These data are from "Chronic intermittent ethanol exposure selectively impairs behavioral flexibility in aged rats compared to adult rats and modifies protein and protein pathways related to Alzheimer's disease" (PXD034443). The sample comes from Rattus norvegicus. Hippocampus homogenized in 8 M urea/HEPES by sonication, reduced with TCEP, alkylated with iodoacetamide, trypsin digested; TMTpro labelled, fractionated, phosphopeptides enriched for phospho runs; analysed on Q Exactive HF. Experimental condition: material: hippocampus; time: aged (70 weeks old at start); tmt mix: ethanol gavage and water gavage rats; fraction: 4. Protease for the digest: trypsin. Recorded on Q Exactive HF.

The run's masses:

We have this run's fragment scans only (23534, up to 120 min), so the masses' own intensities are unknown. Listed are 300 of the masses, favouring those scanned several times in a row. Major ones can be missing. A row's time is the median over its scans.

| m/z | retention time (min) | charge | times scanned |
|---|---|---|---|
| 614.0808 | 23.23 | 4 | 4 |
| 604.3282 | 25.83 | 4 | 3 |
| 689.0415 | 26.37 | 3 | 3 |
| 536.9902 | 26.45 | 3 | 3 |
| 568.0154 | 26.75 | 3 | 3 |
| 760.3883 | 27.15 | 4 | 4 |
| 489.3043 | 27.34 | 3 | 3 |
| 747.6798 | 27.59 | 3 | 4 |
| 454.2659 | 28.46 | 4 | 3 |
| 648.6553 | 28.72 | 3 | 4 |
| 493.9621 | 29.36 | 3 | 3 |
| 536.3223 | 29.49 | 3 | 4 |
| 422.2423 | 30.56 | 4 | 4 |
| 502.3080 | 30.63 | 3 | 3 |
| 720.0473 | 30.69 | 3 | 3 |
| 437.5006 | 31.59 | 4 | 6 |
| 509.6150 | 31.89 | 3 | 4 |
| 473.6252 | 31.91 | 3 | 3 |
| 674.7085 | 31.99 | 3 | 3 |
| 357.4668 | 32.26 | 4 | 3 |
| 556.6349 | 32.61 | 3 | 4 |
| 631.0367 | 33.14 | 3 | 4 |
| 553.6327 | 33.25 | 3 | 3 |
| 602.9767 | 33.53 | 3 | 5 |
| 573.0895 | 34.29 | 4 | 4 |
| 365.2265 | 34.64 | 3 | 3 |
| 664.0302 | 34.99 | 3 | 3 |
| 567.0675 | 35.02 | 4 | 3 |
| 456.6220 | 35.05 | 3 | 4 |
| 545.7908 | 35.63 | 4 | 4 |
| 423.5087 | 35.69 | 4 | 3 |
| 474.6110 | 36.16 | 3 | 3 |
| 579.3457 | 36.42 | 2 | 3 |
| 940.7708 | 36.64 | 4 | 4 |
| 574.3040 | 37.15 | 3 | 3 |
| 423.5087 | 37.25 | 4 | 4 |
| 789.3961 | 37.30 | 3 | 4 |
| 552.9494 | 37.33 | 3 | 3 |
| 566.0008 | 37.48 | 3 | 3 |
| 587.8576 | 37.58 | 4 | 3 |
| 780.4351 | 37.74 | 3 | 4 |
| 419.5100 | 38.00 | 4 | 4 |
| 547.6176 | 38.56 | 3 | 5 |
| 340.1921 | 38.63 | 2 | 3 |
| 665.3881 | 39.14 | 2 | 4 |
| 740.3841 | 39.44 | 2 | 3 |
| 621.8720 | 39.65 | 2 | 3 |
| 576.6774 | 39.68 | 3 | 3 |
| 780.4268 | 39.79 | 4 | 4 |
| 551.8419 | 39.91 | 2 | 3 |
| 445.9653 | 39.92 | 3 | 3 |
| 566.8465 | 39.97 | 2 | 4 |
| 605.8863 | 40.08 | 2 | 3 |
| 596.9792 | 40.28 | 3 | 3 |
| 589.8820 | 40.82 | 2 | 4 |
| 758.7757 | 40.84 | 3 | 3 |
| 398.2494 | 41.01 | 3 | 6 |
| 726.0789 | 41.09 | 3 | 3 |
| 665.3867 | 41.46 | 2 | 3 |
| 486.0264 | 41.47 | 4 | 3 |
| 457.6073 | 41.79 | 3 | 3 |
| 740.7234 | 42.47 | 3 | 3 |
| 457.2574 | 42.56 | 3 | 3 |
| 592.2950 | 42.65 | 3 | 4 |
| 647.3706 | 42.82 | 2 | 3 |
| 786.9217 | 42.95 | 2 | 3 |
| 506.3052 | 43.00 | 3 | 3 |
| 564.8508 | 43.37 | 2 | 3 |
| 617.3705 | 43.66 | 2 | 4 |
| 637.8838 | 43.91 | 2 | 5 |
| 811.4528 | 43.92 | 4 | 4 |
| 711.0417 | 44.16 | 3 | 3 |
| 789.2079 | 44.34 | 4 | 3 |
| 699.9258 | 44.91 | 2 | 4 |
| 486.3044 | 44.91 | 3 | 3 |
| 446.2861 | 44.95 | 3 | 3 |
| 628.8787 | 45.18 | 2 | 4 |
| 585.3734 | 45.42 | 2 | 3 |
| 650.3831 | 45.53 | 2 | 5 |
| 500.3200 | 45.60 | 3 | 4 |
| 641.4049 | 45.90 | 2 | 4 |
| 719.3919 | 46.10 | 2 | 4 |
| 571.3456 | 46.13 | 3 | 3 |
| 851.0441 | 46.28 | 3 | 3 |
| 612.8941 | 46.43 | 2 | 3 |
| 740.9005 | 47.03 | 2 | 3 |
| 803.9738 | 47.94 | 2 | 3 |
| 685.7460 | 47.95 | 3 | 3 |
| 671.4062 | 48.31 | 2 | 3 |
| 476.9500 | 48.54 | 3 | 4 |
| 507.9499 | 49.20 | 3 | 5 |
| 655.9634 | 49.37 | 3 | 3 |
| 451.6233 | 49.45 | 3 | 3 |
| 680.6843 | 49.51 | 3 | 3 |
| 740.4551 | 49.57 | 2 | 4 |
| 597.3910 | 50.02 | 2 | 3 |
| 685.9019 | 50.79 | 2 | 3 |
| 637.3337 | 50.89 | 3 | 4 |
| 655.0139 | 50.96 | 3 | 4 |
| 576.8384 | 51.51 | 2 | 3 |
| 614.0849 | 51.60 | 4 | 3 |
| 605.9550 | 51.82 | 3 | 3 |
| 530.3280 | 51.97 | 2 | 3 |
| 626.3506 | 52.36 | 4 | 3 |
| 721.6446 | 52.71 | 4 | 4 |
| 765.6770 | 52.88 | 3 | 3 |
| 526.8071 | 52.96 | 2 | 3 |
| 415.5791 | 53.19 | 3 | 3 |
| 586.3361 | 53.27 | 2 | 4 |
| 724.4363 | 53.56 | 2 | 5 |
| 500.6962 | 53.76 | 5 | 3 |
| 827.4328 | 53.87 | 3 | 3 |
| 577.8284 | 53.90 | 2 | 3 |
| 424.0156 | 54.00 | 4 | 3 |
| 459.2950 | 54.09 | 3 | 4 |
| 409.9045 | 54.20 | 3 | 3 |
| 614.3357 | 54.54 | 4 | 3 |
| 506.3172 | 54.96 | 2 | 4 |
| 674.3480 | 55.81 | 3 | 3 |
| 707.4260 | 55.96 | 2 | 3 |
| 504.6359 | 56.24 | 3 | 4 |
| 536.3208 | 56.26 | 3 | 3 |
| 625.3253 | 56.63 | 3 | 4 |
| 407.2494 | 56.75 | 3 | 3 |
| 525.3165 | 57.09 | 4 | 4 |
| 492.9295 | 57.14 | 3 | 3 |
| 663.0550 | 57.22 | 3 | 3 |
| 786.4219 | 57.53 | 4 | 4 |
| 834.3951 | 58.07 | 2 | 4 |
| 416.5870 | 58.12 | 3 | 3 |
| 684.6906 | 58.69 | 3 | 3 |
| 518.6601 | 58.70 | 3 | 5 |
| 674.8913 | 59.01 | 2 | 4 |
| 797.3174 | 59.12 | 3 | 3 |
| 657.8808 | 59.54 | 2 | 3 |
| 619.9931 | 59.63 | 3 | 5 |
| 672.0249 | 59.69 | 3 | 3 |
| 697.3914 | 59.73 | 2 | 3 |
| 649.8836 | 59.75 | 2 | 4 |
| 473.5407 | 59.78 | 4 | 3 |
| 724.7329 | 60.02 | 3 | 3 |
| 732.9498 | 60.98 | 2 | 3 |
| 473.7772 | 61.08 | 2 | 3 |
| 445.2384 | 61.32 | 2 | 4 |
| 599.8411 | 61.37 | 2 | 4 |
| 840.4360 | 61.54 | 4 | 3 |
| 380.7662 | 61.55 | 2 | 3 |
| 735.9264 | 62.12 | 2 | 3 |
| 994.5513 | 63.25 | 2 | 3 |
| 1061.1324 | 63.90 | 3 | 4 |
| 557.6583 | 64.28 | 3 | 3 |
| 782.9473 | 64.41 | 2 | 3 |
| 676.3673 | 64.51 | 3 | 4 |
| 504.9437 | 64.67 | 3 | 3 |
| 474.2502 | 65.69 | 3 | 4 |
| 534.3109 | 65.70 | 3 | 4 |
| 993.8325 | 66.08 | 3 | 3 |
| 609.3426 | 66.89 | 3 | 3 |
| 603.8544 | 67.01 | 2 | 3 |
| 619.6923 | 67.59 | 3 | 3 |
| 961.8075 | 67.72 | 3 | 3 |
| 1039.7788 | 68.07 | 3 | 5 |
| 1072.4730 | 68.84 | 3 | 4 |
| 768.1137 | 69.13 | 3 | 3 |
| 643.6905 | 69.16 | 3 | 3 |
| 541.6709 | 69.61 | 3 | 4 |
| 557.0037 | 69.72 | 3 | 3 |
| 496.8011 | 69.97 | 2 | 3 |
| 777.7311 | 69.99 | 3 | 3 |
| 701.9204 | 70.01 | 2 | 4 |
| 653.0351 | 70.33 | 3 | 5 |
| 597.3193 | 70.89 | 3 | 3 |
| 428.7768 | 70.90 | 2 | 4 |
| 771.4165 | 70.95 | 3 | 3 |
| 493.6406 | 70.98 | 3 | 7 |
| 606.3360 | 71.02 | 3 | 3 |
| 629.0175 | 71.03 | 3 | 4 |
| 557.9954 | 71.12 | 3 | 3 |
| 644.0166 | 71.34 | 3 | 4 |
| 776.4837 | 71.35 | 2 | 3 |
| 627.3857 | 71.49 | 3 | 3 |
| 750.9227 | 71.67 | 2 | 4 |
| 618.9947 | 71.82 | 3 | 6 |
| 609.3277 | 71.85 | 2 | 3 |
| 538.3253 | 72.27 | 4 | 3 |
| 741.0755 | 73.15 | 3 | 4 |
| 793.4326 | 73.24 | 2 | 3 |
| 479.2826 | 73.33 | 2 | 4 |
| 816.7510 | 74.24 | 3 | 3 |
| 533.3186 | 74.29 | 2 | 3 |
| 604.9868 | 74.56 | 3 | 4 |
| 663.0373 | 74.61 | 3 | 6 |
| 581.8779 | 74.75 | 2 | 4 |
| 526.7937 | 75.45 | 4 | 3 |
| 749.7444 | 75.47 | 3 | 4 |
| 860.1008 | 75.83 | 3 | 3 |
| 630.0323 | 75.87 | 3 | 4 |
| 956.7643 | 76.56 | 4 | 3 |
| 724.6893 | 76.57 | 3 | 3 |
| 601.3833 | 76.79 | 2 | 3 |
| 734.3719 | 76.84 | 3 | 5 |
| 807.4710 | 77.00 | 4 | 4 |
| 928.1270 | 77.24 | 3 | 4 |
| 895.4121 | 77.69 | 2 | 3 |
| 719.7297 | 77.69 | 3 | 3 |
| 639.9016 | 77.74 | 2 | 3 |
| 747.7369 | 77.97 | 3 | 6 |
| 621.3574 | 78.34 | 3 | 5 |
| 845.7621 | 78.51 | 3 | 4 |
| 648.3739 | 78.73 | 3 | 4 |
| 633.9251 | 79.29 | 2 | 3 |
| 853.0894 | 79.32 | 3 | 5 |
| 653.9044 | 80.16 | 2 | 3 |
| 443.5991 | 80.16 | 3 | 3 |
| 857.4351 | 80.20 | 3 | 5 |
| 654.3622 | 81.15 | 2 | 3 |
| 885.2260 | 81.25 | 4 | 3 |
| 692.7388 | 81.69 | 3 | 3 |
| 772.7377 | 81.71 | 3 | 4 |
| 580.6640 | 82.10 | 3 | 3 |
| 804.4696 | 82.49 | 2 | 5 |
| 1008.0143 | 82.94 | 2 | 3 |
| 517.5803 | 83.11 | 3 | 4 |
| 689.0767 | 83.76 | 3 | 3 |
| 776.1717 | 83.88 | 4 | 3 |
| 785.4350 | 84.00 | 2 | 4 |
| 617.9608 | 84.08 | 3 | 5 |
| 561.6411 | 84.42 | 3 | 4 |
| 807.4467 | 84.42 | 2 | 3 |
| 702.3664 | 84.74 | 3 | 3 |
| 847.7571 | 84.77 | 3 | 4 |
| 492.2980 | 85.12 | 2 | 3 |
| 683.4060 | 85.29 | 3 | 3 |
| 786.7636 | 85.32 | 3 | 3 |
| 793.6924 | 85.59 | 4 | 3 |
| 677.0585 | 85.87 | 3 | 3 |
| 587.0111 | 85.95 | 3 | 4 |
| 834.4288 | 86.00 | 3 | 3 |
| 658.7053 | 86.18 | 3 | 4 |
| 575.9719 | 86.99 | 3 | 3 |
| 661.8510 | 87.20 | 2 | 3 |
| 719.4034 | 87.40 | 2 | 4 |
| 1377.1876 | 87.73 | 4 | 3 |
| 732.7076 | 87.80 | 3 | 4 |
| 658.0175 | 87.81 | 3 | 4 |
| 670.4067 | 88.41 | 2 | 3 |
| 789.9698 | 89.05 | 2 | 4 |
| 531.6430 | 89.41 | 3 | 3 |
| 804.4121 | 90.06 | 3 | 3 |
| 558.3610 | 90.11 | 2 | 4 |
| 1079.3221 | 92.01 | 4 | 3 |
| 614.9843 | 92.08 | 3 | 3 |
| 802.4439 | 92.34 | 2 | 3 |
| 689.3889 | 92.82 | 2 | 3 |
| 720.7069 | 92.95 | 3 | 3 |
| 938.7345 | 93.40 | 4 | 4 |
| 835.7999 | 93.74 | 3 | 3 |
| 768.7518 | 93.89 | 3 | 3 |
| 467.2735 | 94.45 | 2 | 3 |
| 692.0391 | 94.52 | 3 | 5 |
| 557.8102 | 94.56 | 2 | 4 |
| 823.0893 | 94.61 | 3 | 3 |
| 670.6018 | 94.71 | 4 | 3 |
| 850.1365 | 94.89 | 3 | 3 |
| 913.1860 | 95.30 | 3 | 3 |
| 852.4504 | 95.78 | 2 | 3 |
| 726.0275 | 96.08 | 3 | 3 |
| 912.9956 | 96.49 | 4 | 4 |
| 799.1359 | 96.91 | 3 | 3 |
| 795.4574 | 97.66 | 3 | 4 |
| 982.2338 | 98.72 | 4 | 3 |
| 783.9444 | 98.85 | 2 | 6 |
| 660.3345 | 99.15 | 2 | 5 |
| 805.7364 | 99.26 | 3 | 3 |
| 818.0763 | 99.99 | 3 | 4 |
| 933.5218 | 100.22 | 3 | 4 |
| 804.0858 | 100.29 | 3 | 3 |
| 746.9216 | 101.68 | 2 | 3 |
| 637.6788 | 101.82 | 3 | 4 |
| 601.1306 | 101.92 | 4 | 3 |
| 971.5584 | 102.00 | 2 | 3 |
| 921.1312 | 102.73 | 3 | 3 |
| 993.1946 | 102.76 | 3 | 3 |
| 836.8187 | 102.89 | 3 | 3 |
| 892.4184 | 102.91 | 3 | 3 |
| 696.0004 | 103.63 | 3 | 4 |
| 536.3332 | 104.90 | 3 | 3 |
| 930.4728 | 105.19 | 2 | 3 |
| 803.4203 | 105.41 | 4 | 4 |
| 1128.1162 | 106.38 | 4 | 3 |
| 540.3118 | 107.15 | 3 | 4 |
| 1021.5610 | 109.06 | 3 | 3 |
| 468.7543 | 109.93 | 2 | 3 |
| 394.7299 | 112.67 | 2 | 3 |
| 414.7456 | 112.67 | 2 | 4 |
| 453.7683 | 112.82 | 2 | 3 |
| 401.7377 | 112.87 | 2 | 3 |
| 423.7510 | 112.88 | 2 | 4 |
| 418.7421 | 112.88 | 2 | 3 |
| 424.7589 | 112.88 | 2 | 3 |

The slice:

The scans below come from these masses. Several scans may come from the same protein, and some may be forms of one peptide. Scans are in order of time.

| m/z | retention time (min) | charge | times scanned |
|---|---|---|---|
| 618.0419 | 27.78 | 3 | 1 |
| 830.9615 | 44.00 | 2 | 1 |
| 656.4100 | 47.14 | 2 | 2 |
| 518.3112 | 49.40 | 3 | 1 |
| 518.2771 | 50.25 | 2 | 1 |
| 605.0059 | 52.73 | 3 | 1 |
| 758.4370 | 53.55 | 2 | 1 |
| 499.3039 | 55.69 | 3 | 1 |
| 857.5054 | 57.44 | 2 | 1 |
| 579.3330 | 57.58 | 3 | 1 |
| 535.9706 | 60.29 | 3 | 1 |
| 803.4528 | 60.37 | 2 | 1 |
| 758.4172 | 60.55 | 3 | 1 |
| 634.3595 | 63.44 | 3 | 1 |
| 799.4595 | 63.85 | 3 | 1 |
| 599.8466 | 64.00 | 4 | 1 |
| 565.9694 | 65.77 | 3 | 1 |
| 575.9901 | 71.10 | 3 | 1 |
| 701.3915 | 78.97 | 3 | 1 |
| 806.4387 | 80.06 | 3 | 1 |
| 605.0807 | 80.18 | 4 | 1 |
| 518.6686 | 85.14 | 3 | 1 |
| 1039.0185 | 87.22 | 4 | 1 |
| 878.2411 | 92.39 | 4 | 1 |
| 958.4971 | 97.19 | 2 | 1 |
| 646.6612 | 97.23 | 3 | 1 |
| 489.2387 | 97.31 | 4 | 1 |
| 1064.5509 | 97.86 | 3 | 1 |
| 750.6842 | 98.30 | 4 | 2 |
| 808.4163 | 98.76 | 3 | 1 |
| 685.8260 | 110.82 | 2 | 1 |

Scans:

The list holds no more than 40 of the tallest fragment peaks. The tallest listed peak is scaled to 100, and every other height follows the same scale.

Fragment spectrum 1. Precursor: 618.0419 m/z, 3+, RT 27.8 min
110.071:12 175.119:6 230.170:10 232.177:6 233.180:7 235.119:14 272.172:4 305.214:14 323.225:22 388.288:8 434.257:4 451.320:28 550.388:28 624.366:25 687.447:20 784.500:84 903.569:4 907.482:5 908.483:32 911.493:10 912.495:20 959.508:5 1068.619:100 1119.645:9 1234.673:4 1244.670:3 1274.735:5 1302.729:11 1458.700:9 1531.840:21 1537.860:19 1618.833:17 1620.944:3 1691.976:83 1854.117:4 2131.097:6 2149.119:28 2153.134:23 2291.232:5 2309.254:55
Peak labels: 110.071 (imm H), 305.214 (cleaved tag), 434.257 (b1), 451.320 (y1), 550.388 (y2), 687.447 (y3), 784.500 (y4), 1068.619 (b4), 1274.735 (a6), 1302.729 (b6)
Candidate peptides:
  [+304.2071]-EK[+304.2071]SDPHVK[+304.2071]	0.99

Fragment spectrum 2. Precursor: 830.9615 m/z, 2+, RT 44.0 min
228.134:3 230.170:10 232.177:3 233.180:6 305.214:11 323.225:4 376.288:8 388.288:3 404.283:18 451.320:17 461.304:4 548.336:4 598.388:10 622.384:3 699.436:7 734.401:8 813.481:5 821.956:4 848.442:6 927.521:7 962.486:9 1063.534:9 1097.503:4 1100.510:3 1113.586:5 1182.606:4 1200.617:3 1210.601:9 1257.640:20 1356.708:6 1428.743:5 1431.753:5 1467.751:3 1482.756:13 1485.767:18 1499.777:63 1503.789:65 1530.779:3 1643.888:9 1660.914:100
Peak labels: 305.214 (cleaved tag), 376.288 (a1), 404.283 (b1), 451.320 (y1), 461.304 (b2), 548.336 (b3), 598.388 (y2), 699.436 (y3), 734.401 (b5), 813.481 (y4), 821.956 (p-H2O++), 848.442 (b6), 927.521 (y5), 962.486 (b7), 1063.534 (b8), 1113.586 (y7), 1182.606 (y8-H2O), 1200.617 (y8), 1210.601 (b9), 1257.640 (y9), 1660.914 (p)
Candidate peptides:
  [+304.2071]-VGSGENNTFK[+304.2071]	0.99

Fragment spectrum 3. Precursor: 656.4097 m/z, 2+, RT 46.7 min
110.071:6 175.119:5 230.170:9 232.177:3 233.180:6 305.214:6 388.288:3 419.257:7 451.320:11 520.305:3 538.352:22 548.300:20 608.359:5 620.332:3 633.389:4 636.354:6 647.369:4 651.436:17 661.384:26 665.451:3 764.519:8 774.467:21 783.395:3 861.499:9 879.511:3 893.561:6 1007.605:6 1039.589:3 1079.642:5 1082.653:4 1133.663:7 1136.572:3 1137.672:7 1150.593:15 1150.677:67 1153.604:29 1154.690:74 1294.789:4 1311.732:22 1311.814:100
Peak labels: 305.214 (cleaved tag), 419.257 (b2), 451.320 (y1), 520.305 (a3), 538.352 (y2), 548.300 (b3), 633.389 (a4), 651.436 (y3), 661.384 (b4), 764.519 (y4), 774.467 (b5), 861.499 (b6), 893.561 (y5), 1311.814 (p)
Candidate peptides:
  [+304.2071]-GGEIISK[+304.2071]	0.85

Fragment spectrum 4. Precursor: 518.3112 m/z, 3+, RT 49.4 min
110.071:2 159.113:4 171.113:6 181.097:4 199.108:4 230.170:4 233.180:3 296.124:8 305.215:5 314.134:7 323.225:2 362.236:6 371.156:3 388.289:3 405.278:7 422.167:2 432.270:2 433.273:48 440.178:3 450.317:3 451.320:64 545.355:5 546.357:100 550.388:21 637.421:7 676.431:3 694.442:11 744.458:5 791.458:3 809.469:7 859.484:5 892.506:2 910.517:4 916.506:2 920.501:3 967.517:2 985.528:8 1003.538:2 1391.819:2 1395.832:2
Peak labels: 171.113 (PT-CO internal), 181.097 (PT-H2O internal), 199.108 (PT internal), 296.124 (PTD-H2O internal), 305.215 (cleaved tag), 314.134 (PTD internal), 362.236 (b1), 371.156 (PTDG internal), 405.278 (a2), 433.273 (b2), 451.320 (y1), 546.357 (b3), 550.388 (y2), 637.421 (y3), 676.431 (y4-H2O), 694.442 (y4), 744.458 (b5), 791.458 (y5-H2O), 809.469 (y5), 859.484 (b6), 892.506 (y6-H2O), 910.517 (y6), 916.506 (b7), 985.528 (b8-H2O), 1003.538 (b8)
Candidate peptides:
  [+304.2071]-GALPTDGSVK[+304.2071]	0.99

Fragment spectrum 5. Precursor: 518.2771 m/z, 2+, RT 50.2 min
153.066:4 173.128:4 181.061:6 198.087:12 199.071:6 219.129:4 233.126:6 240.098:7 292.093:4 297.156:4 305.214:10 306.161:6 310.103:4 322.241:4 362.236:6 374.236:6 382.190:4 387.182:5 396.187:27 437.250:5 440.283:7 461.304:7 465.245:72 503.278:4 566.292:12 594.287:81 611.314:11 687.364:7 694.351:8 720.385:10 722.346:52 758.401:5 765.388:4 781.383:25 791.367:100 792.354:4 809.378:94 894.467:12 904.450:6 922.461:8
Peak labels: no ion series assigned
Candidate peptides: unassigned

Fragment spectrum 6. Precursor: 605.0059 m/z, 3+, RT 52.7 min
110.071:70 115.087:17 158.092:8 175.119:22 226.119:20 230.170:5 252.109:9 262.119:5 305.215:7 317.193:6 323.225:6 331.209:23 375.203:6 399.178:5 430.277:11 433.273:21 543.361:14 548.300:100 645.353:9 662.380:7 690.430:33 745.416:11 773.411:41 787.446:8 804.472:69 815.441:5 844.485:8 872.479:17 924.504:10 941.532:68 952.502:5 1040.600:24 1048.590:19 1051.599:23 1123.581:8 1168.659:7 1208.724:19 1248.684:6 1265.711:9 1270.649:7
Peak labels: 110.071 (imm H), 158.092 (y1-NH3), 175.119 (y1), 226.119 (PQ internal), 252.109 (HN internal), 262.119 (NF internal), 305.215 (cleaved tag), 317.193 (y3), 375.203 (NFI internal), 399.178 (HNF internal), 430.277 (y4), 433.273 (b1), 543.361 (y5), 548.300 (b2), 645.353 (b3), 690.430 (y6), 745.416 (a4), 773.411 (b4), 787.446 (y7-NH3), 804.472 (y7), 844.485 (a5), 872.479 (b5), 924.504 (y8-NH3), 941.532 (y8), 1040.600 (y9), 1123.581 (b7), 1168.659 (y10), 1248.684 (y11-NH3), 1265.711 (y11), 1270.649 (b8)
Candidate peptides:
  [+304.2071]-QDPQVHNFILAAR	0.99

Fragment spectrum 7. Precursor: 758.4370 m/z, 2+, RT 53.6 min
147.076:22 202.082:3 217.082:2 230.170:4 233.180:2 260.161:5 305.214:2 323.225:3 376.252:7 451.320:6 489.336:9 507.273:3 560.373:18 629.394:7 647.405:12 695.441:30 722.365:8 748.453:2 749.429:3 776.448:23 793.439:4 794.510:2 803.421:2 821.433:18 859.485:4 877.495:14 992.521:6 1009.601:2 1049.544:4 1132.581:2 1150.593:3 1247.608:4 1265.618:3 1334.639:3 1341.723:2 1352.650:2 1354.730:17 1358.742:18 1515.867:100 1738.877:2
Peak labels: 305.214 (cleaved tag), 451.320 (y1), 507.273 (b2), 695.441 (y3), 722.365 (b4), 749.429 (p-H2O++), 793.439 (a5), 794.510 (y4), 803.421 (b5-H2O), 821.433 (b5), 1009.601 (y6), 1515.867 (p)
Candidate peptides:
  [+304.2071]-SDNTVPFK[+304.2071]	0.99

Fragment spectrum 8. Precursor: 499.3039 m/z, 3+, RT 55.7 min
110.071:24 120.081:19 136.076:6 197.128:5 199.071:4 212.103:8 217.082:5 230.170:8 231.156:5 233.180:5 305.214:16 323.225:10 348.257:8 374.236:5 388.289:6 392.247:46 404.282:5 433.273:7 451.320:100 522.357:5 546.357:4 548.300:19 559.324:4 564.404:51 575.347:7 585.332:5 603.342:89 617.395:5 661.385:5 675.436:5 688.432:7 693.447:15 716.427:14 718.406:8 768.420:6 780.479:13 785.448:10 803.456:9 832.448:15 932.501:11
Peak labels: 199.071 (SE-H2O internal), 212.103 (PN internal), 217.082 (SE internal), 305.214 (cleaved tag), 392.247 (b1), 451.320 (y1), 564.404 (y2), 575.347 (a3), 585.332 (b3-H2O), 603.342 (b3), 675.436 (y3-H2O), 688.432 (a4), 693.447 (y3), 716.427 (b4), 780.479 (y4), 785.448 (b5-H2O), 803.456 (b5), 932.501 (b6)
Candidate peptides:
  [+304.2071]-SPNLSEIK[+304.2071]	0.99

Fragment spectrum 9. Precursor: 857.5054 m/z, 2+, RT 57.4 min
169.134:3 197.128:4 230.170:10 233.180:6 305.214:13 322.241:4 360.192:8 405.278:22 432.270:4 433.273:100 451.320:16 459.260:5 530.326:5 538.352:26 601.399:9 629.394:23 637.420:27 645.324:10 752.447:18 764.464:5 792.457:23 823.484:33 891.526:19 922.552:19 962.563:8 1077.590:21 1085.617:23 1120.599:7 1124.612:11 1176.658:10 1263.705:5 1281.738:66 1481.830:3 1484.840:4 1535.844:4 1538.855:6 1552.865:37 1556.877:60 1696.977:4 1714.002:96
Peak labels: 169.134 (PV-CO internal), 197.128 (PV internal), 305.214 (cleaved tag), 360.192 (PVY internal), 405.278 (a1), 433.273 (b1), 451.320 (y1), 459.260 (PVYV internal), 530.326 (b2), 538.352 (y2), 601.399 (a3), 629.394 (b3), 637.420 (y3), 645.324 (PVYVAD internal), 752.447 (y4), 764.464 (a4), 792.457 (b4), 823.484 (y5), 891.526 (b5), 922.552 (y6), 962.563 (b6), 1077.590 (b7), 1085.617 (y7), 1176.658 (b8), 1281.738 (y9), 1714.002 (p)
Candidate peptides:
  [+304.2071]-QPVYVADVSK[+304.2071]	0.99

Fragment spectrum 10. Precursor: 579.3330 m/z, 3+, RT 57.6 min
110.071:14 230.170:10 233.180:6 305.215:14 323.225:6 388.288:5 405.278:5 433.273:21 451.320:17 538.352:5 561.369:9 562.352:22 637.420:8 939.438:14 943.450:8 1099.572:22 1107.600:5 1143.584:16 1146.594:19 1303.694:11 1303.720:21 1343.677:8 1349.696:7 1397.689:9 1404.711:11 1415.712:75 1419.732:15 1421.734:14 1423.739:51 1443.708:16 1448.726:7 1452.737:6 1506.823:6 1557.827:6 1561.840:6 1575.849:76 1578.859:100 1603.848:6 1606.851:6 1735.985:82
Peak labels: 305.215 (cleaved tag), 405.278 (a1), 433.273 (b1), 451.320 (y1), 538.352 (y2), 637.420 (y3), 1099.572 (b7), 1107.600 (y7), 1303.720 (y9), 1735.985 (p)
Candidate peptides:
  [+304.2071]-QPVYVADVSK[+304.2071] with a sodium ion in place of a proton (+21.982 Da) (unlocalised)	0.40

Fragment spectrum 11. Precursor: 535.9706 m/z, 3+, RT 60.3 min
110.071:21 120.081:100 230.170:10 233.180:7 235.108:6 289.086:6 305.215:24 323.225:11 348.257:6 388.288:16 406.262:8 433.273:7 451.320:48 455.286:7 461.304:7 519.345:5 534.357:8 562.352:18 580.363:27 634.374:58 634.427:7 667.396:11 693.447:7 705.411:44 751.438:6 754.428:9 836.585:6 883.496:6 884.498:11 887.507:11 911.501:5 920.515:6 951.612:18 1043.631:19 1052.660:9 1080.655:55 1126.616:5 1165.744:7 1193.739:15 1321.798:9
Peak labels: 120.081 (imm F), 235.108 (FS internal), 305.215 (cleaved tag), 406.262 (b1), 451.320 (y1), 519.345 (b2), 562.352 (y2-H2O), 580.363 (y2), 634.374 (b3), 667.396 (y3), 705.411 (b4), 754.428 (y4)
Candidate peptides:
  [+304.2071]-TLDAFSSEK[+304.2071]	0.99

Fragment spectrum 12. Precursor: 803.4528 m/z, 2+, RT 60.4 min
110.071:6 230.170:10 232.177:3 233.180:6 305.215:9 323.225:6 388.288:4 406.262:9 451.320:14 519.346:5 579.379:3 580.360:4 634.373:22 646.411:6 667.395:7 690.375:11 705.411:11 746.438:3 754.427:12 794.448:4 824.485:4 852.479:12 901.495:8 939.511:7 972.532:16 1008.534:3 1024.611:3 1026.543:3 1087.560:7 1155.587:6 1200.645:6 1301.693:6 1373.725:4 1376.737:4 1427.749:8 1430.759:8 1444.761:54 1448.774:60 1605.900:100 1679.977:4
Same neutral mass as scan 11, in a different charge state and at about the same time. Recurring here: scan 11's b1, b2, b3, b4, y1, y2, y3 and y4.
Peak labels: 305.215 (cleaved tag), 406.262 (b1), 451.320 (y1), 519.346 (b2), 580.360 (y2), 634.373 (b3), 667.395 (y3), 705.411 (b4), 754.427 (y4), 794.448 (p-H2O++), 824.485 (a5), 852.479 (b5), 901.495 (y5), 939.511 (b6), 972.532 (y6), 1008.534 (b7-H2O), 1026.543 (b7), 1087.560 (y7), 1155.587 (b8), 1200.645 (y8), 1605.900 (p)
Candidate peptides:
  [+304.2071]-TLDAFSSEK[+304.2071]	0.99

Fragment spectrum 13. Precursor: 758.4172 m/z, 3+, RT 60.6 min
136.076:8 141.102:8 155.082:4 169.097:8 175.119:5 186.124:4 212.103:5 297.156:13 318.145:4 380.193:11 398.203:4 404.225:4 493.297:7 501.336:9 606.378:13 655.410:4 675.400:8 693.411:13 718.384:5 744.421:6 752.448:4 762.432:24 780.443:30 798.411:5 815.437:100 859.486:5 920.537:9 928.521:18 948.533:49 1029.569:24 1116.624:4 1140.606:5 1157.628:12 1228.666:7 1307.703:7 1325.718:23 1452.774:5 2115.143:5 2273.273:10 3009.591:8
Peak labels: 141.102 (PA-CO internal), 169.097 (PA internal), 175.119 (y1), 212.103 (PN internal), 297.156 (PAQ internal), 398.203 (PAQT internal), 404.225 (y3), 493.297 (b2), 606.378 (b3), 675.400 (b4-H2O), 693.411 (b4), 718.384 (y6), 752.448 (a5), 762.432 (b5-H2O), 780.443 (b5), 798.411 (y7-NH3), 815.437 (y7), 859.486 (b6-H2O), 920.537 (a7), 928.521 (y8), 948.533 (b7), 1029.569 (y9), 1116.624 (b9), 1140.606 (y10-NH3), 1157.628 (y10), 1228.666 (y11), 1307.703 (y12-H2O), 1325.718 (y12)
Candidate peptides:
  [+304.2071]-STLSSPAPAQTLPNSITQR	0.99

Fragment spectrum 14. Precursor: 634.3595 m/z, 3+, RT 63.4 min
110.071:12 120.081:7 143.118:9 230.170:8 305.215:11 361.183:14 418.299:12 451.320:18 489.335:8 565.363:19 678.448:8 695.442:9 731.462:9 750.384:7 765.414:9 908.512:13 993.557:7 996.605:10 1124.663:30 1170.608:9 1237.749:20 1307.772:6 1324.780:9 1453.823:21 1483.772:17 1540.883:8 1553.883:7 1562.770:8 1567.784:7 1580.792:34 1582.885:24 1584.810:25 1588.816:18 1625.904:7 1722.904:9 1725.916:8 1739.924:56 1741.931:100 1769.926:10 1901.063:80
Peak labels: 120.081 (imm F), 305.215 (cleaved tag), 361.183 (y3), 418.299 (b1), 489.335 (b2), 731.462 (b4), 908.512 (y5), 993.557 (b6), 1170.608 (y7), 1483.772 (y10), 1540.883 (b8), 1901.063 (p)
Candidate peptides:
  [+304.2071]-IALEFDK[+304.2071]DRAD	0.90

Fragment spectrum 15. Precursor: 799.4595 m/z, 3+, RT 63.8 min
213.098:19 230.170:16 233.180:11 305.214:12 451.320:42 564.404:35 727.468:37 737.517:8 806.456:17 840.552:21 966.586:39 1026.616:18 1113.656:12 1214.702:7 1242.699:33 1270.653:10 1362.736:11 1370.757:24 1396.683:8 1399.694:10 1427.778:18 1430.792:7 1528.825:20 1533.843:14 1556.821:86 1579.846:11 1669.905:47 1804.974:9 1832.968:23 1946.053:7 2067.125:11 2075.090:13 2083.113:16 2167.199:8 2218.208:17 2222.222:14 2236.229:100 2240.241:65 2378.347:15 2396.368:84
Peak labels: 305.214 (cleaved tag), 451.320 (y1), 564.404 (y2), 727.468 (y3), 737.517 (b1), 840.552 (y4), 966.586 (b3), 1026.616 (y6), 1113.656 (b4), 1214.702 (a5), 1242.699 (b5), 1370.757 (b6), 1427.778 (b7), 1430.792 (y9), 1528.825 (a8), 1556.821 (b8), 1669.905 (b9), 1804.974 (a10), 1832.968 (b10), 1946.053 (b11), 2396.368 (p)
Candidate peptides:
  [+304.2071]-K[+304.2071]NDFEQGELYLK[+304.2071]	0.99

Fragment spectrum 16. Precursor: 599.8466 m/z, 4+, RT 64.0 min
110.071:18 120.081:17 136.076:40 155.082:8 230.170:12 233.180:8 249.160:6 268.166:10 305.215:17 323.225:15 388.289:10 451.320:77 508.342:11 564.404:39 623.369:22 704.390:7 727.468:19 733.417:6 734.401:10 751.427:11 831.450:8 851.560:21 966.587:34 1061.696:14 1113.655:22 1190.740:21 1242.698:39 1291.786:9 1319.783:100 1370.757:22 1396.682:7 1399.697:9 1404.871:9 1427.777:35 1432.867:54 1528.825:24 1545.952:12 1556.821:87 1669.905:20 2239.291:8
Same neutral mass as scan 15, at another charge and at about the same time. The peaks in common include that scan's b5, b6, b7, b8, b9, y1, y2 and y3.
Peak labels: 120.081 (imm F), 136.076 (imm Y), 305.215 (cleaved tag), 451.320 (y1), 564.404 (y2), 727.468 (y3), 851.560 (b2), 966.587 (b3), 1113.655 (b4), 1242.698 (b5), 1370.757 (b6), 1427.777 (b7), 1528.825 (a8), 1556.821 (b8), 1669.905 (b9)
Candidate peptides:
  [+304.2071]-K[+304.2071]NDFEQGELYLK[+304.2071]	0.99

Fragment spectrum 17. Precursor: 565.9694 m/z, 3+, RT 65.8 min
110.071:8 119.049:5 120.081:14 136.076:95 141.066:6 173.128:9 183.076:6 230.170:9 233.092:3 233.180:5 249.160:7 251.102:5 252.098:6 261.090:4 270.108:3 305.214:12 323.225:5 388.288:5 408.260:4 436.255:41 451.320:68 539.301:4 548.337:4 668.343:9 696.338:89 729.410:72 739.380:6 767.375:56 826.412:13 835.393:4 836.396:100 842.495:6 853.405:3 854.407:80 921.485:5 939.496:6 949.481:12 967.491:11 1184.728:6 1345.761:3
Peak labels: 136.076 (imm Y), 261.090 (ME internal), 305.214 (cleaved tag), 408.260 (a1), 436.255 (b1), 451.320 (y1), 539.301 (a2), 548.337 (y2-H2O), 668.343 (a3), 696.338 (b3), 729.410 (y3), 739.380 (a4), 767.375 (b4), 826.412 (a5), 836.396 (b5-H2O), 842.495 (y4), 854.407 (b5), 939.496 (a6), 949.481 (b6-H2O), 967.491 (b6)
Candidate peptides:
  [+304.2071]-MMEASLYDK[+304.2071]	0.99

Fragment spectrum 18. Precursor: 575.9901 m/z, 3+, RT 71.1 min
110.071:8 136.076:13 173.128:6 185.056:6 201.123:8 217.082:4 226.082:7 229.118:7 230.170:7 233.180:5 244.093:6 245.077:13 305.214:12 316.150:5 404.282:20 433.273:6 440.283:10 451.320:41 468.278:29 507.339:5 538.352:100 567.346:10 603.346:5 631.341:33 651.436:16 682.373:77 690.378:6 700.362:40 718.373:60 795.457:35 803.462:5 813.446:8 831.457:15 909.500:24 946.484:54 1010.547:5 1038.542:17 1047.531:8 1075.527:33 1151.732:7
Peak labels: 136.076 (imm Y), 173.128 (SL-CO internal), 201.123 (SL internal), 217.082 (DE-CO internal), 229.118 (LD internal), 245.077 (DE internal), 305.214 (cleaved tag), 316.150 (SLD internal), 440.283 (a1), 451.320 (y1), 468.278 (b1), 538.352 (y2), 603.346 (a2), 631.341 (b2), 651.436 (y3), 690.378 (a3), 700.362 (b3-H2O), 718.373 (b3), 803.462 (a4), 813.446 (b4-H2O), 831.457 (b4), 946.484 (b5), 1047.531 (a6), 1075.527 (b6)
Candidate peptides:
  [+304.2071]-YYSLDELSK[+304.2071]	0.99

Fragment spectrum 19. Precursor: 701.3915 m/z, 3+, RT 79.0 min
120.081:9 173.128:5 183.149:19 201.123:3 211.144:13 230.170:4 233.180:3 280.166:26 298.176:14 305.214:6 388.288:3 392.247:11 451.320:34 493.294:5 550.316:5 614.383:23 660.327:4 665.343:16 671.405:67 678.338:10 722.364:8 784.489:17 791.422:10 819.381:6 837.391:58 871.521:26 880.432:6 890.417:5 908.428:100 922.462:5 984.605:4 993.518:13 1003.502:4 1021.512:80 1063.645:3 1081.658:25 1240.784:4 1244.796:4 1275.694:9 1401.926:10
Peak labels: 173.128 (LS-CO internal), 183.149 (LP-CO internal), 201.123 (LS internal), 211.144 (LP internal), 280.166 (PLS-H2O internal), 298.176 (PLS internal), 305.214 (cleaved tag), 392.247 (b1), 451.320 (y1), 493.294 (b2), 550.316 (b3), 614.383 (y2), 665.343 (b4), 671.405 (y3), 722.364 (b5), 784.489 (y4), 819.381 (b6-H2O), 837.391 (b6), 871.521 (y5), 880.432 (a7), 890.417 (b7-H2O), 908.428 (b7), 984.605 (y6), 993.518 (a8), 1003.502 (b8-H2O), 1021.512 (b8), 1063.645 (y7-H2O), 1081.658 (y7)
Candidate peptides:
  [+304.2071]-STGDGDALPLSLGYK[+304.2071]	0.99

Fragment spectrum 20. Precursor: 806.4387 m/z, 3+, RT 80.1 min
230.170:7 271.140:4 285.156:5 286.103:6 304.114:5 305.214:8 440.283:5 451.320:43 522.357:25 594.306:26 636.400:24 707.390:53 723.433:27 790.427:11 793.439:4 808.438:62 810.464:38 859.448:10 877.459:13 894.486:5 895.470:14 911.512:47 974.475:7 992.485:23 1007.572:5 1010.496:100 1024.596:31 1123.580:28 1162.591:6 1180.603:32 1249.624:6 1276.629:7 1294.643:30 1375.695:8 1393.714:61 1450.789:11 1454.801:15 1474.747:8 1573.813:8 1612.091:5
Peak labels: 271.140 (GNV internal), 285.156 (LGN internal), 286.103 (TSD-H2O internal), 304.114 (TSD internal), 305.214 (cleaved tag), 451.320 (y1), 522.357 (y2), 594.306 (b3), 636.400 (y3), 707.390 (b4), 723.433 (y4), 790.427 (b5-H2O), 793.439 (y5-NH3), 808.438 (b5), 810.464 (y5), 877.459 (b6-H2O), 894.486 (y6-NH3), 895.470 (b6), 911.512 (y6), 992.485 (b7-H2O), 1007.572 (y7-NH3), 1010.496 (b7), 1024.596 (y7), 1123.580 (b8), 1162.591 (b9-H2O), 1180.603 (b9), 1276.629 (b10-H2O), 1294.643 (b10), 1375.695 (b11-H2O), 1393.714 (b11)
Candidate peptides:
  [+304.2071]-SSDLTSDLGNVLTSSNAK[+304.2071]	0.99

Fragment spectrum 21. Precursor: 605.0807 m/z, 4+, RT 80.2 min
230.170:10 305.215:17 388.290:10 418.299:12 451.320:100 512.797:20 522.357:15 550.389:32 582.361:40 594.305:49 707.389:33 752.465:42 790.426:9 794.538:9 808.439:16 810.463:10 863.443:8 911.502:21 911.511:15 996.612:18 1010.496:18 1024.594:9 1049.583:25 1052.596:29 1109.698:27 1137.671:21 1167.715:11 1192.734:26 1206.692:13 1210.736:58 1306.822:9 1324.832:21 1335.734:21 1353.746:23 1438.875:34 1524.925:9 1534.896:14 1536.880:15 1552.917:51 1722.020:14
The same neutral mass as scan 20, in a different charge state and at about the same time. Recurring here: scan 20's b4, b5, b7, y1, y2, y5, y6 and y7.
Peak labels: 305.215 (cleaved tag), 451.320 (y1), 512.797 (y7++), 522.357 (y2), 594.305 (b3), 707.389 (b4), 790.426 (b5-H2O), 808.439 (b5), 810.463 (y5), 911.511 (y6), 1010.496 (b7), 1024.594 (y7)
Candidate peptides:
  [+304.2071]-SSDLTSDLGNVLTSSNAK[+304.2071]	0.99

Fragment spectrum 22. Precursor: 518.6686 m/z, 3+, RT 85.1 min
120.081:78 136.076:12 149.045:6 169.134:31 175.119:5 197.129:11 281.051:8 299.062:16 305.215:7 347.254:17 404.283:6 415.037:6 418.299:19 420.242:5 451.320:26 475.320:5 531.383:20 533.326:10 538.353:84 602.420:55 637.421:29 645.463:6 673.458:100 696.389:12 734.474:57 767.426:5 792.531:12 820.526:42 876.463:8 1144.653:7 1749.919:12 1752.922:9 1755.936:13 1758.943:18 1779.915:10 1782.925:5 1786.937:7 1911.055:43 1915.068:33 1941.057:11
Peak labels: 120.081 (imm F), 169.134 (PV-CO internal), 197.129 (PV internal), 305.215 (cleaved tag), 418.299 (b1), 451.320 (y1), 531.383 (b2), 538.353 (y2), 602.420 (b3), 637.421 (y3), 645.463 (a4), 673.458 (b4), 734.474 (y4), 792.531 (a5), 820.526 (b5)
Candidate peptides:
  [+304.2071]-LLAAFPVSK[+304.2071]	0.99

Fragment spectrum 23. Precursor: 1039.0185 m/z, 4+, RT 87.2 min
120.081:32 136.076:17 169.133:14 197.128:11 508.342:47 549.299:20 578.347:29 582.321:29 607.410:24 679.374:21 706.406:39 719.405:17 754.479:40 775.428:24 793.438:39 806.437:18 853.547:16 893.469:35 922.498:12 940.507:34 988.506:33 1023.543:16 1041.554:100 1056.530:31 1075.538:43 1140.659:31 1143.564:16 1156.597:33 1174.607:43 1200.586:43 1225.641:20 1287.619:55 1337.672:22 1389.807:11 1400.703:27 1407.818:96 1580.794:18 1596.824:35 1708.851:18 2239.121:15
Peak labels: 120.081 (imm F), 136.076 (imm Y), 169.133 (PV-CO internal), 197.128 (PV internal), 549.299 (y5), 578.347 (b3), 706.406 (b4), 719.405 (y7), 775.428 (b5-H2O), 793.438 (b5), 806.437 (y8), 893.469 (y9), 922.498 (b6-H2O), 940.507 (b6), 1023.543 (b7-H2O), 1041.554 (b7), 1056.530 (y10), 1143.564 (y11), 1200.586 (y12), 1225.641 (b9), 1287.619 (y13), 1400.703 (y14), 1596.824 (y16), 2239.121 (y23)
Candidate peptides:
  [+304.2071]-SSVQSFTPSPVEYNSPGLSSNSPVLSGSYSSGISSLSR	0.90
Another precursor seems to contribute: [+304.2071]-YGGPPPDSVYSGVQPGIGTEVFVGK[+304.2071]/3 at m/z 1039.22, with 508.342 (y2), 582.321 (b3), 607.410 (y3), 679.374 (b4), 754.479 (y4), 853.547 (y5), 988.506 (b7), 1075.538 (b8), 1140.659 (y8), 1174.607 (b9), 1337.672 (b10), 1407.818 (y11), 1580.794 (b13), 1708.851 (b14)

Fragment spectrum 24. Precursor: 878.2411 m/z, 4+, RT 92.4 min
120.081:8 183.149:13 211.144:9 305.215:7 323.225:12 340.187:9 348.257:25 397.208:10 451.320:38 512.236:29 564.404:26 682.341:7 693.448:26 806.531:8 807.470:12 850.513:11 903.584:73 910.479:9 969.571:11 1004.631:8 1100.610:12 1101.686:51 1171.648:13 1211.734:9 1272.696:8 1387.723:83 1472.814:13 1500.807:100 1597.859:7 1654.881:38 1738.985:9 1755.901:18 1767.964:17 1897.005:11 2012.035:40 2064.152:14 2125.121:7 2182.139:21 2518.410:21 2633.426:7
Peak labels: 183.149 (LP-CO internal), 211.144 (LP internal), 305.215 (cleaved tag), 340.187 (PLE internal), 397.208 (PGLE internal), 451.320 (y1), 512.236 (PGLED internal), 564.404 (y2), 693.448 (y3), 806.531 (y4), 807.470 (y12++), 903.584 (y5), 969.571 (b6), 1004.631 (y6), 1100.610 (b7), 1101.686 (y7), 1171.648 (b8), 1211.734 (y8-H2O), 1272.696 (b9), 1387.723 (b10), 1472.814 (a11), 1500.807 (b11), 1597.859 (b12), 1654.881 (b13), 1767.964 (b14), 1897.005 (b15), 2012.035 (b16), 2125.121 (b17), 2182.139 (b18)
Candidate peptides:
  [+304.2071]-IHISDVMATDLPGLEDLGVQPTPLELK[+304.2071]	0.99

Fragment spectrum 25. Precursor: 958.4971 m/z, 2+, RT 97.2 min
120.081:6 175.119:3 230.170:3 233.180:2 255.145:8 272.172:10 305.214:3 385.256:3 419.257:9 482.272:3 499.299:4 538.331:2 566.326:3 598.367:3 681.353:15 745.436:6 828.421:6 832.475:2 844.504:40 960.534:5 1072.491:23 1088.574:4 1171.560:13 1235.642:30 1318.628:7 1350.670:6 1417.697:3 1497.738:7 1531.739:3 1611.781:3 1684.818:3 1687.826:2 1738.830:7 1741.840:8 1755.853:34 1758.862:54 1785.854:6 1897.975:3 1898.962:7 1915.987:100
Peak labels: 120.081 (imm F), 175.119 (y1), 255.145 (y2-NH3), 272.172 (y2), 305.214 (cleaved tag), 385.256 (y3), 419.257 (b1), 482.272 (y4-NH3), 499.299 (y4), 538.331 (a2), 566.326 (b2), 598.367 (y5), 681.353 (b3), 745.436 (y6), 828.421 (b4), 844.504 (y7), 1072.491 (b6), 1088.574 (y9), 1171.560 (b7), 1235.642 (y10), 1318.628 (b8), 1350.670 (y11), 1417.697 (b9), 1497.738 (y12), 1531.739 (b10), 1915.987 (p)
Candidate peptides:
  [+304.2071]-NFDFEDVFVNIPR	0.99

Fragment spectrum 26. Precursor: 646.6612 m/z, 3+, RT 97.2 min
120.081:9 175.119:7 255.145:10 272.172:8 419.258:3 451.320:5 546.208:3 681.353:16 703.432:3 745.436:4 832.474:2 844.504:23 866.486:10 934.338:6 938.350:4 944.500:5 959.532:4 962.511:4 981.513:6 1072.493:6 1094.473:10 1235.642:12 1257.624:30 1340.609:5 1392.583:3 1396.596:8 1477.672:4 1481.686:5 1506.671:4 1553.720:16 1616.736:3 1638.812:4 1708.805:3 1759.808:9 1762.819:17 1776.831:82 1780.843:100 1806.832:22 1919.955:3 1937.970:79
Against scan 25, the neutral mass is about 21.98 Da heavier. The peaks in common include that scan's b1, b3, y1, y2, y6 and y7. Moved by the same mass: scan 25's b6 to 1094.473, b8 to 1340.609, b10 to 1553.720, y10 to 1257.624.
Peak labels: 120.081 (imm F), 175.119 (y1), 255.145 (y2-NH3), 272.172 (y2), 419.258 (b1), 681.353 (b3), 745.436 (y6), 844.504 (y7), 981.513 (y8), 1094.473 (b6), 1257.624 (y10), 1340.609 (b8), 1553.720 (b10), 1937.970 (p)
Candidate peptides:
  [+304.2071]-NFDFEDVFVNIPR + a sodium ion in place of a proton (+21.982 Da) (site open)	0.90

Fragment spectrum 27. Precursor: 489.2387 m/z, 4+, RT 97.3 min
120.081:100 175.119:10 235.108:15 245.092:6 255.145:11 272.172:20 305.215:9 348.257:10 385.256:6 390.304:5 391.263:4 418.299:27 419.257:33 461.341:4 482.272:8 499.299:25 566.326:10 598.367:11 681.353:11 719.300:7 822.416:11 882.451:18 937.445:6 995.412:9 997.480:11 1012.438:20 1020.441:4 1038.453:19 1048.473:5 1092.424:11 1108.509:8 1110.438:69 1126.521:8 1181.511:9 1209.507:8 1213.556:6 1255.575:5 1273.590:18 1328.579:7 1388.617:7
Against scan 25, this peptide measures about 37.95 Da heavier. Recurring here: scan 25's b1, b2, b3, y1, y2, y3, y4 and y5. Shifted by that mass: scan 25's b6 to 1110.438, b7 to 1209.507, y9 to 1126.521, y10 to 1273.590, y11 to 1388.617.
Peak labels: 120.081 (imm F), 175.119 (y1), 255.145 (y2-NH3), 272.172 (y2), 305.215 (cleaved tag), 385.256 (y3), 391.263 (a1), 419.257 (b1), 482.272 (y4-NH3), 499.299 (y4), 566.326 (b2), 598.367 (y5), 681.353 (b3), 997.480 (y8), 1092.424 (b6-H2O), 1108.509 (y9-H2O), 1110.438 (b6), 1126.521 (y9), 1181.511 (a7), 1209.507 (b7), 1255.575 (y10-H2O), 1273.590 (y10), 1388.617 (y11)
Candidate peptides:
  [+304.2071]-NFDFEDVFVNIPR and a calcium ion in place of two protons (+37.947 Da), position not fixed by the fragments	0.90

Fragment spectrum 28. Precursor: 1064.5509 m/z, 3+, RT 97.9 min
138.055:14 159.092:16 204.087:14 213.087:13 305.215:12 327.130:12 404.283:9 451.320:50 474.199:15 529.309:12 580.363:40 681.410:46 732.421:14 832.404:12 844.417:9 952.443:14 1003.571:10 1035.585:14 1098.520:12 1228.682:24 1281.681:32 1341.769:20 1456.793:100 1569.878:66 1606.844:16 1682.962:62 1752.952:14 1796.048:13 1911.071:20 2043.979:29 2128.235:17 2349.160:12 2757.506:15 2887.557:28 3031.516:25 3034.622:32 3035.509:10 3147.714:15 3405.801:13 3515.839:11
Peak labels: 305.215 (cleaved tag), 404.283 (b1), 451.320 (y1), 1035.585 (y7), 1098.520 (b6), 1752.952 (y14), 2043.979 (b15)
Candidate peptides:
  [+304.2071]-VYC[+57.0215]ENQPMLPIGLSDIPGEAMVK[+304.2071] with a sodium ion in place of a proton (+21.982 Da); the site is not settled	0.40

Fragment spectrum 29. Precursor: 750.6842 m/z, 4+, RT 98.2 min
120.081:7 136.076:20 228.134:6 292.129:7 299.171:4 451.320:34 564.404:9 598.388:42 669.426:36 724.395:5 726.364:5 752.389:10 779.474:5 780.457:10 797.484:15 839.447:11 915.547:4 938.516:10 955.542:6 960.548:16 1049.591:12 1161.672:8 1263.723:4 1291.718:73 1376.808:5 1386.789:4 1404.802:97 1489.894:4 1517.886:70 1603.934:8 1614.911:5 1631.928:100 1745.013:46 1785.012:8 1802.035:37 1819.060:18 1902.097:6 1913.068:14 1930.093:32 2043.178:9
Peak labels: no ion series assigned
Candidate peptides: none found

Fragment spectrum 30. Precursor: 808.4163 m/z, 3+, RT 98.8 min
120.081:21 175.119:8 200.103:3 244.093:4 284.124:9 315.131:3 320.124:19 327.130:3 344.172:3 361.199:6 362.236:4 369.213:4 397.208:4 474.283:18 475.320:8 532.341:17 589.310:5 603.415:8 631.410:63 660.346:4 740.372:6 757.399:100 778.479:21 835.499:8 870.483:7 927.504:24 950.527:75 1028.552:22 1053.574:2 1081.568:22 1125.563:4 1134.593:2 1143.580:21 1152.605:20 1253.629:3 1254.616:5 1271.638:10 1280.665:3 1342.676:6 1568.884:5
Peak labels: 120.081 (imm F), 175.119 (y1), 200.103 (AQ internal), 244.093 (QD internal), 284.124 (PAD internal), 315.131 (AQD internal), 320.124 (FGD internal), 344.172 (y2-NH3), 361.199 (y2), 362.236 (b1), 369.213 (TGIP internal), 397.208 (IPAD internal), 474.283 (y3), 475.320 (b2), 532.341 (b3), 589.310 (y4), 603.415 (a4), 631.410 (b4), 660.346 (y5), 740.372 (y6-NH3), 757.399 (y6), 778.479 (b5), 835.499 (b6), 870.483 (y7), 927.504 (y8), 950.527 (b7), 1028.552 (y9), 1053.574 (a8), 1081.568 (b8), 1125.563 (y10-H2O), 1134.593 (b9-H2O), 1143.580 (y10), 1152.605 (b9), 1253.629 (y11-H2O), 1254.616 (y11-NH3), 1271.638 (y11), 1280.665 (b10), 1342.676 (y12)
Candidate peptides:
  [+304.2071]-GIGVFGDMAQDTGIPADIWR	0.99

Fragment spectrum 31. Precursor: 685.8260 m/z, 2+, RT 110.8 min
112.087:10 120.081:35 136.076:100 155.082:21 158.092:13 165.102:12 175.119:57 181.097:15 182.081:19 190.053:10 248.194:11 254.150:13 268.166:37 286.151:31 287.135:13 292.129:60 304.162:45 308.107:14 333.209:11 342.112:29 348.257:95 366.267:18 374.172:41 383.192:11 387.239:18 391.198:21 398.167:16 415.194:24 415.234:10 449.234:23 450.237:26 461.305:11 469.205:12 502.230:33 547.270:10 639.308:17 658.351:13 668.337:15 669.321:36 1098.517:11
Peak labels: no ion series assigned
Candidate peptides: unassigned

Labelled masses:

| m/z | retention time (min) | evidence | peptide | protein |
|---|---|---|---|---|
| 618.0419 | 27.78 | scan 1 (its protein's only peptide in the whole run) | [+304.2071]-EK[+304.2071]SDPHVK[+304.2071] | Fgf2 (rests on one peptide) |
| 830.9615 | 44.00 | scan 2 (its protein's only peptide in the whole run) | [+304.2071]-VGSGENNTFK[+304.2071] | Dzank1 (rests on one peptide) |
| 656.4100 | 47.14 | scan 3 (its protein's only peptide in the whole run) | [+304.2071]-GGEIISK[+304.2071] | Cd177 (rests on one peptide) |
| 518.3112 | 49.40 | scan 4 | [+304.2071]-GALPTDGSVK[+304.2071] | Sel1l |
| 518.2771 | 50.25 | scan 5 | unassigned | - |
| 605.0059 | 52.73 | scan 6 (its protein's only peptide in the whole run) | [+304.2071]-QDPQVHNFILAAR | Rhbdf1 (rests on one peptide) |
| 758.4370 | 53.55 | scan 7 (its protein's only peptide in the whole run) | [+304.2071]-SDNTVPFK[+304.2071] | Paxbp1 (rests on one peptide) |
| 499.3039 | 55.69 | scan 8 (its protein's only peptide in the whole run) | [+304.2071]-SPNLSEIK[+304.2071] | Peak1 (rests on one peptide) |
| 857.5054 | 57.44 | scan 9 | [+304.2071]-QPVYVADVSK[+304.2071] | Ndufa9 |
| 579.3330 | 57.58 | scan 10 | [+304.2071]-QPVYVADVSK[+304.2071] and a sodium ion in place of a proton (+21.982 Da), position not fixed by the fragments (only a guess) | Ndufa9, if the peptide is right |
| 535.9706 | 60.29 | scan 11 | [+304.2071]-TLDAFSSEK[+304.2071] | Cpped1 |
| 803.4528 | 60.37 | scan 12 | [+304.2071]-TLDAFSSEK[+304.2071] | Cpped1 |
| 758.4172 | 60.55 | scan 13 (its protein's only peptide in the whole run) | [+304.2071]-STLSSPAPAQTLPNSITQR | Treacher Collins Franceschetti syndrome 1, homolog (Predicted), isoform CRA_a (A6IXE0) (rests on one peptide) |
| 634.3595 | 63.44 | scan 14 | [+304.2071]-IALEFDK[+304.2071]DRAD | Lactb |
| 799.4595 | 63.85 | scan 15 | [+304.2071]-K[+304.2071]NDFEQGELYLK[+304.2071] | Lactb |
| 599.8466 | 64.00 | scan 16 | [+304.2071]-K[+304.2071]NDFEQGELYLK[+304.2071] | Lactb |
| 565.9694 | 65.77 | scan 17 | [+304.2071]-MMEASLYDK[+304.2071] | Dock4 |
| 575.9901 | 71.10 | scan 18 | [+304.2071]-YYSLDELSK[+304.2071] | Cpped1 |
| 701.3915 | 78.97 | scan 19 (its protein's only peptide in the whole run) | [+304.2071]-STGDGDALPLSLGYK[+304.2071] | Mvd (rests on one peptide) |
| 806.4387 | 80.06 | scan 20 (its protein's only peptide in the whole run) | [+304.2071]-SSDLTSDLGNVLTSSNAK[+304.2071] | Acbd5 (rests on one peptide) |
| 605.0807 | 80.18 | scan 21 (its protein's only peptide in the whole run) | [+304.2071]-SSDLTSDLGNVLTSSNAK[+304.2071] | Acbd5 (rests on one peptide) |
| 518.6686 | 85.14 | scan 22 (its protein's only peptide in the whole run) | [+304.2071]-LLAAFPVSK[+304.2071] | Plekhg1 (rests on one peptide) |
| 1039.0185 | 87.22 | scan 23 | [+304.2071]-SSVQSFTPSPVEYNSPGLSSNSPVLSGSYSSGISSLSR | Dock4 |
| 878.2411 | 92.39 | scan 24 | [+304.2071]-IHISDVMATDLPGLEDLGVQPTPLELK[+304.2071] | Ndufa9 |
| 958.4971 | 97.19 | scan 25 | [+304.2071]-NFDFEDVFVNIPR | Ndufa9 |
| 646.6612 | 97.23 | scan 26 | [+304.2071]-NFDFEDVFVNIPR with a sodium ion in place of a proton (+21.982 Da); the site is not settled | Ndufa9 |
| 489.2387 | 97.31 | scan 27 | [+304.2071]-NFDFEDVFVNIPR, carrying a calcium ion in place of two protons (+37.947 Da) at an undetermined site | Ndufa9 |
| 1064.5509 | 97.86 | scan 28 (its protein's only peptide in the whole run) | [+304.2071]-VYC[+57.0215]ENQPMLPIGLSDIPGEAMVK[+304.2071] with a sodium ion in place of a proton (+21.982 Da) (unlocalised) (only a guess) | Csnk2b, if the peptide is right (rests on one peptide) |
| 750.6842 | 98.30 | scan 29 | unassigned | - |
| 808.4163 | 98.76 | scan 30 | [+304.2071]-GIGVFGDMAQDTGIPADIWR | Mars1 |
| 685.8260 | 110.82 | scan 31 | unassigned | - |

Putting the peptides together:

- Scans 9, 24, 25, 26 and 27: 3 peptides of NADH dehydrogenase [ubiquinone] 1 alpha subcomplex subunit 9, mitochondrial (Ndufa9, Q5BK63). These scans cover residues 138-150, 238-247 and 322-348 of its 377 residues. Scan 10 may belong here too.
- Scans 11, 12 and 18: 2 peptides of Serine/threonine-protein phosphatase CPPED1 (Cpped1, Q66H71). These scans cover residues 17-25 and 291-299 of its 312 residues.
- Scans 14, 15 and 16: 2 peptides of Serine beta-lactamase-like protein LACTB, mitochondrial (Lactb, D3ZFJ6). These scans cover residues 287-298 and 540-550 of its 550 residues.
- Scans 17 and 23: 2 peptides of Dedicator of cytokinesis protein 4 (Dock4, A0A8I5ZNR8). These scans cover residues 1306-1314 and 1828-1865 of its 1978 residues.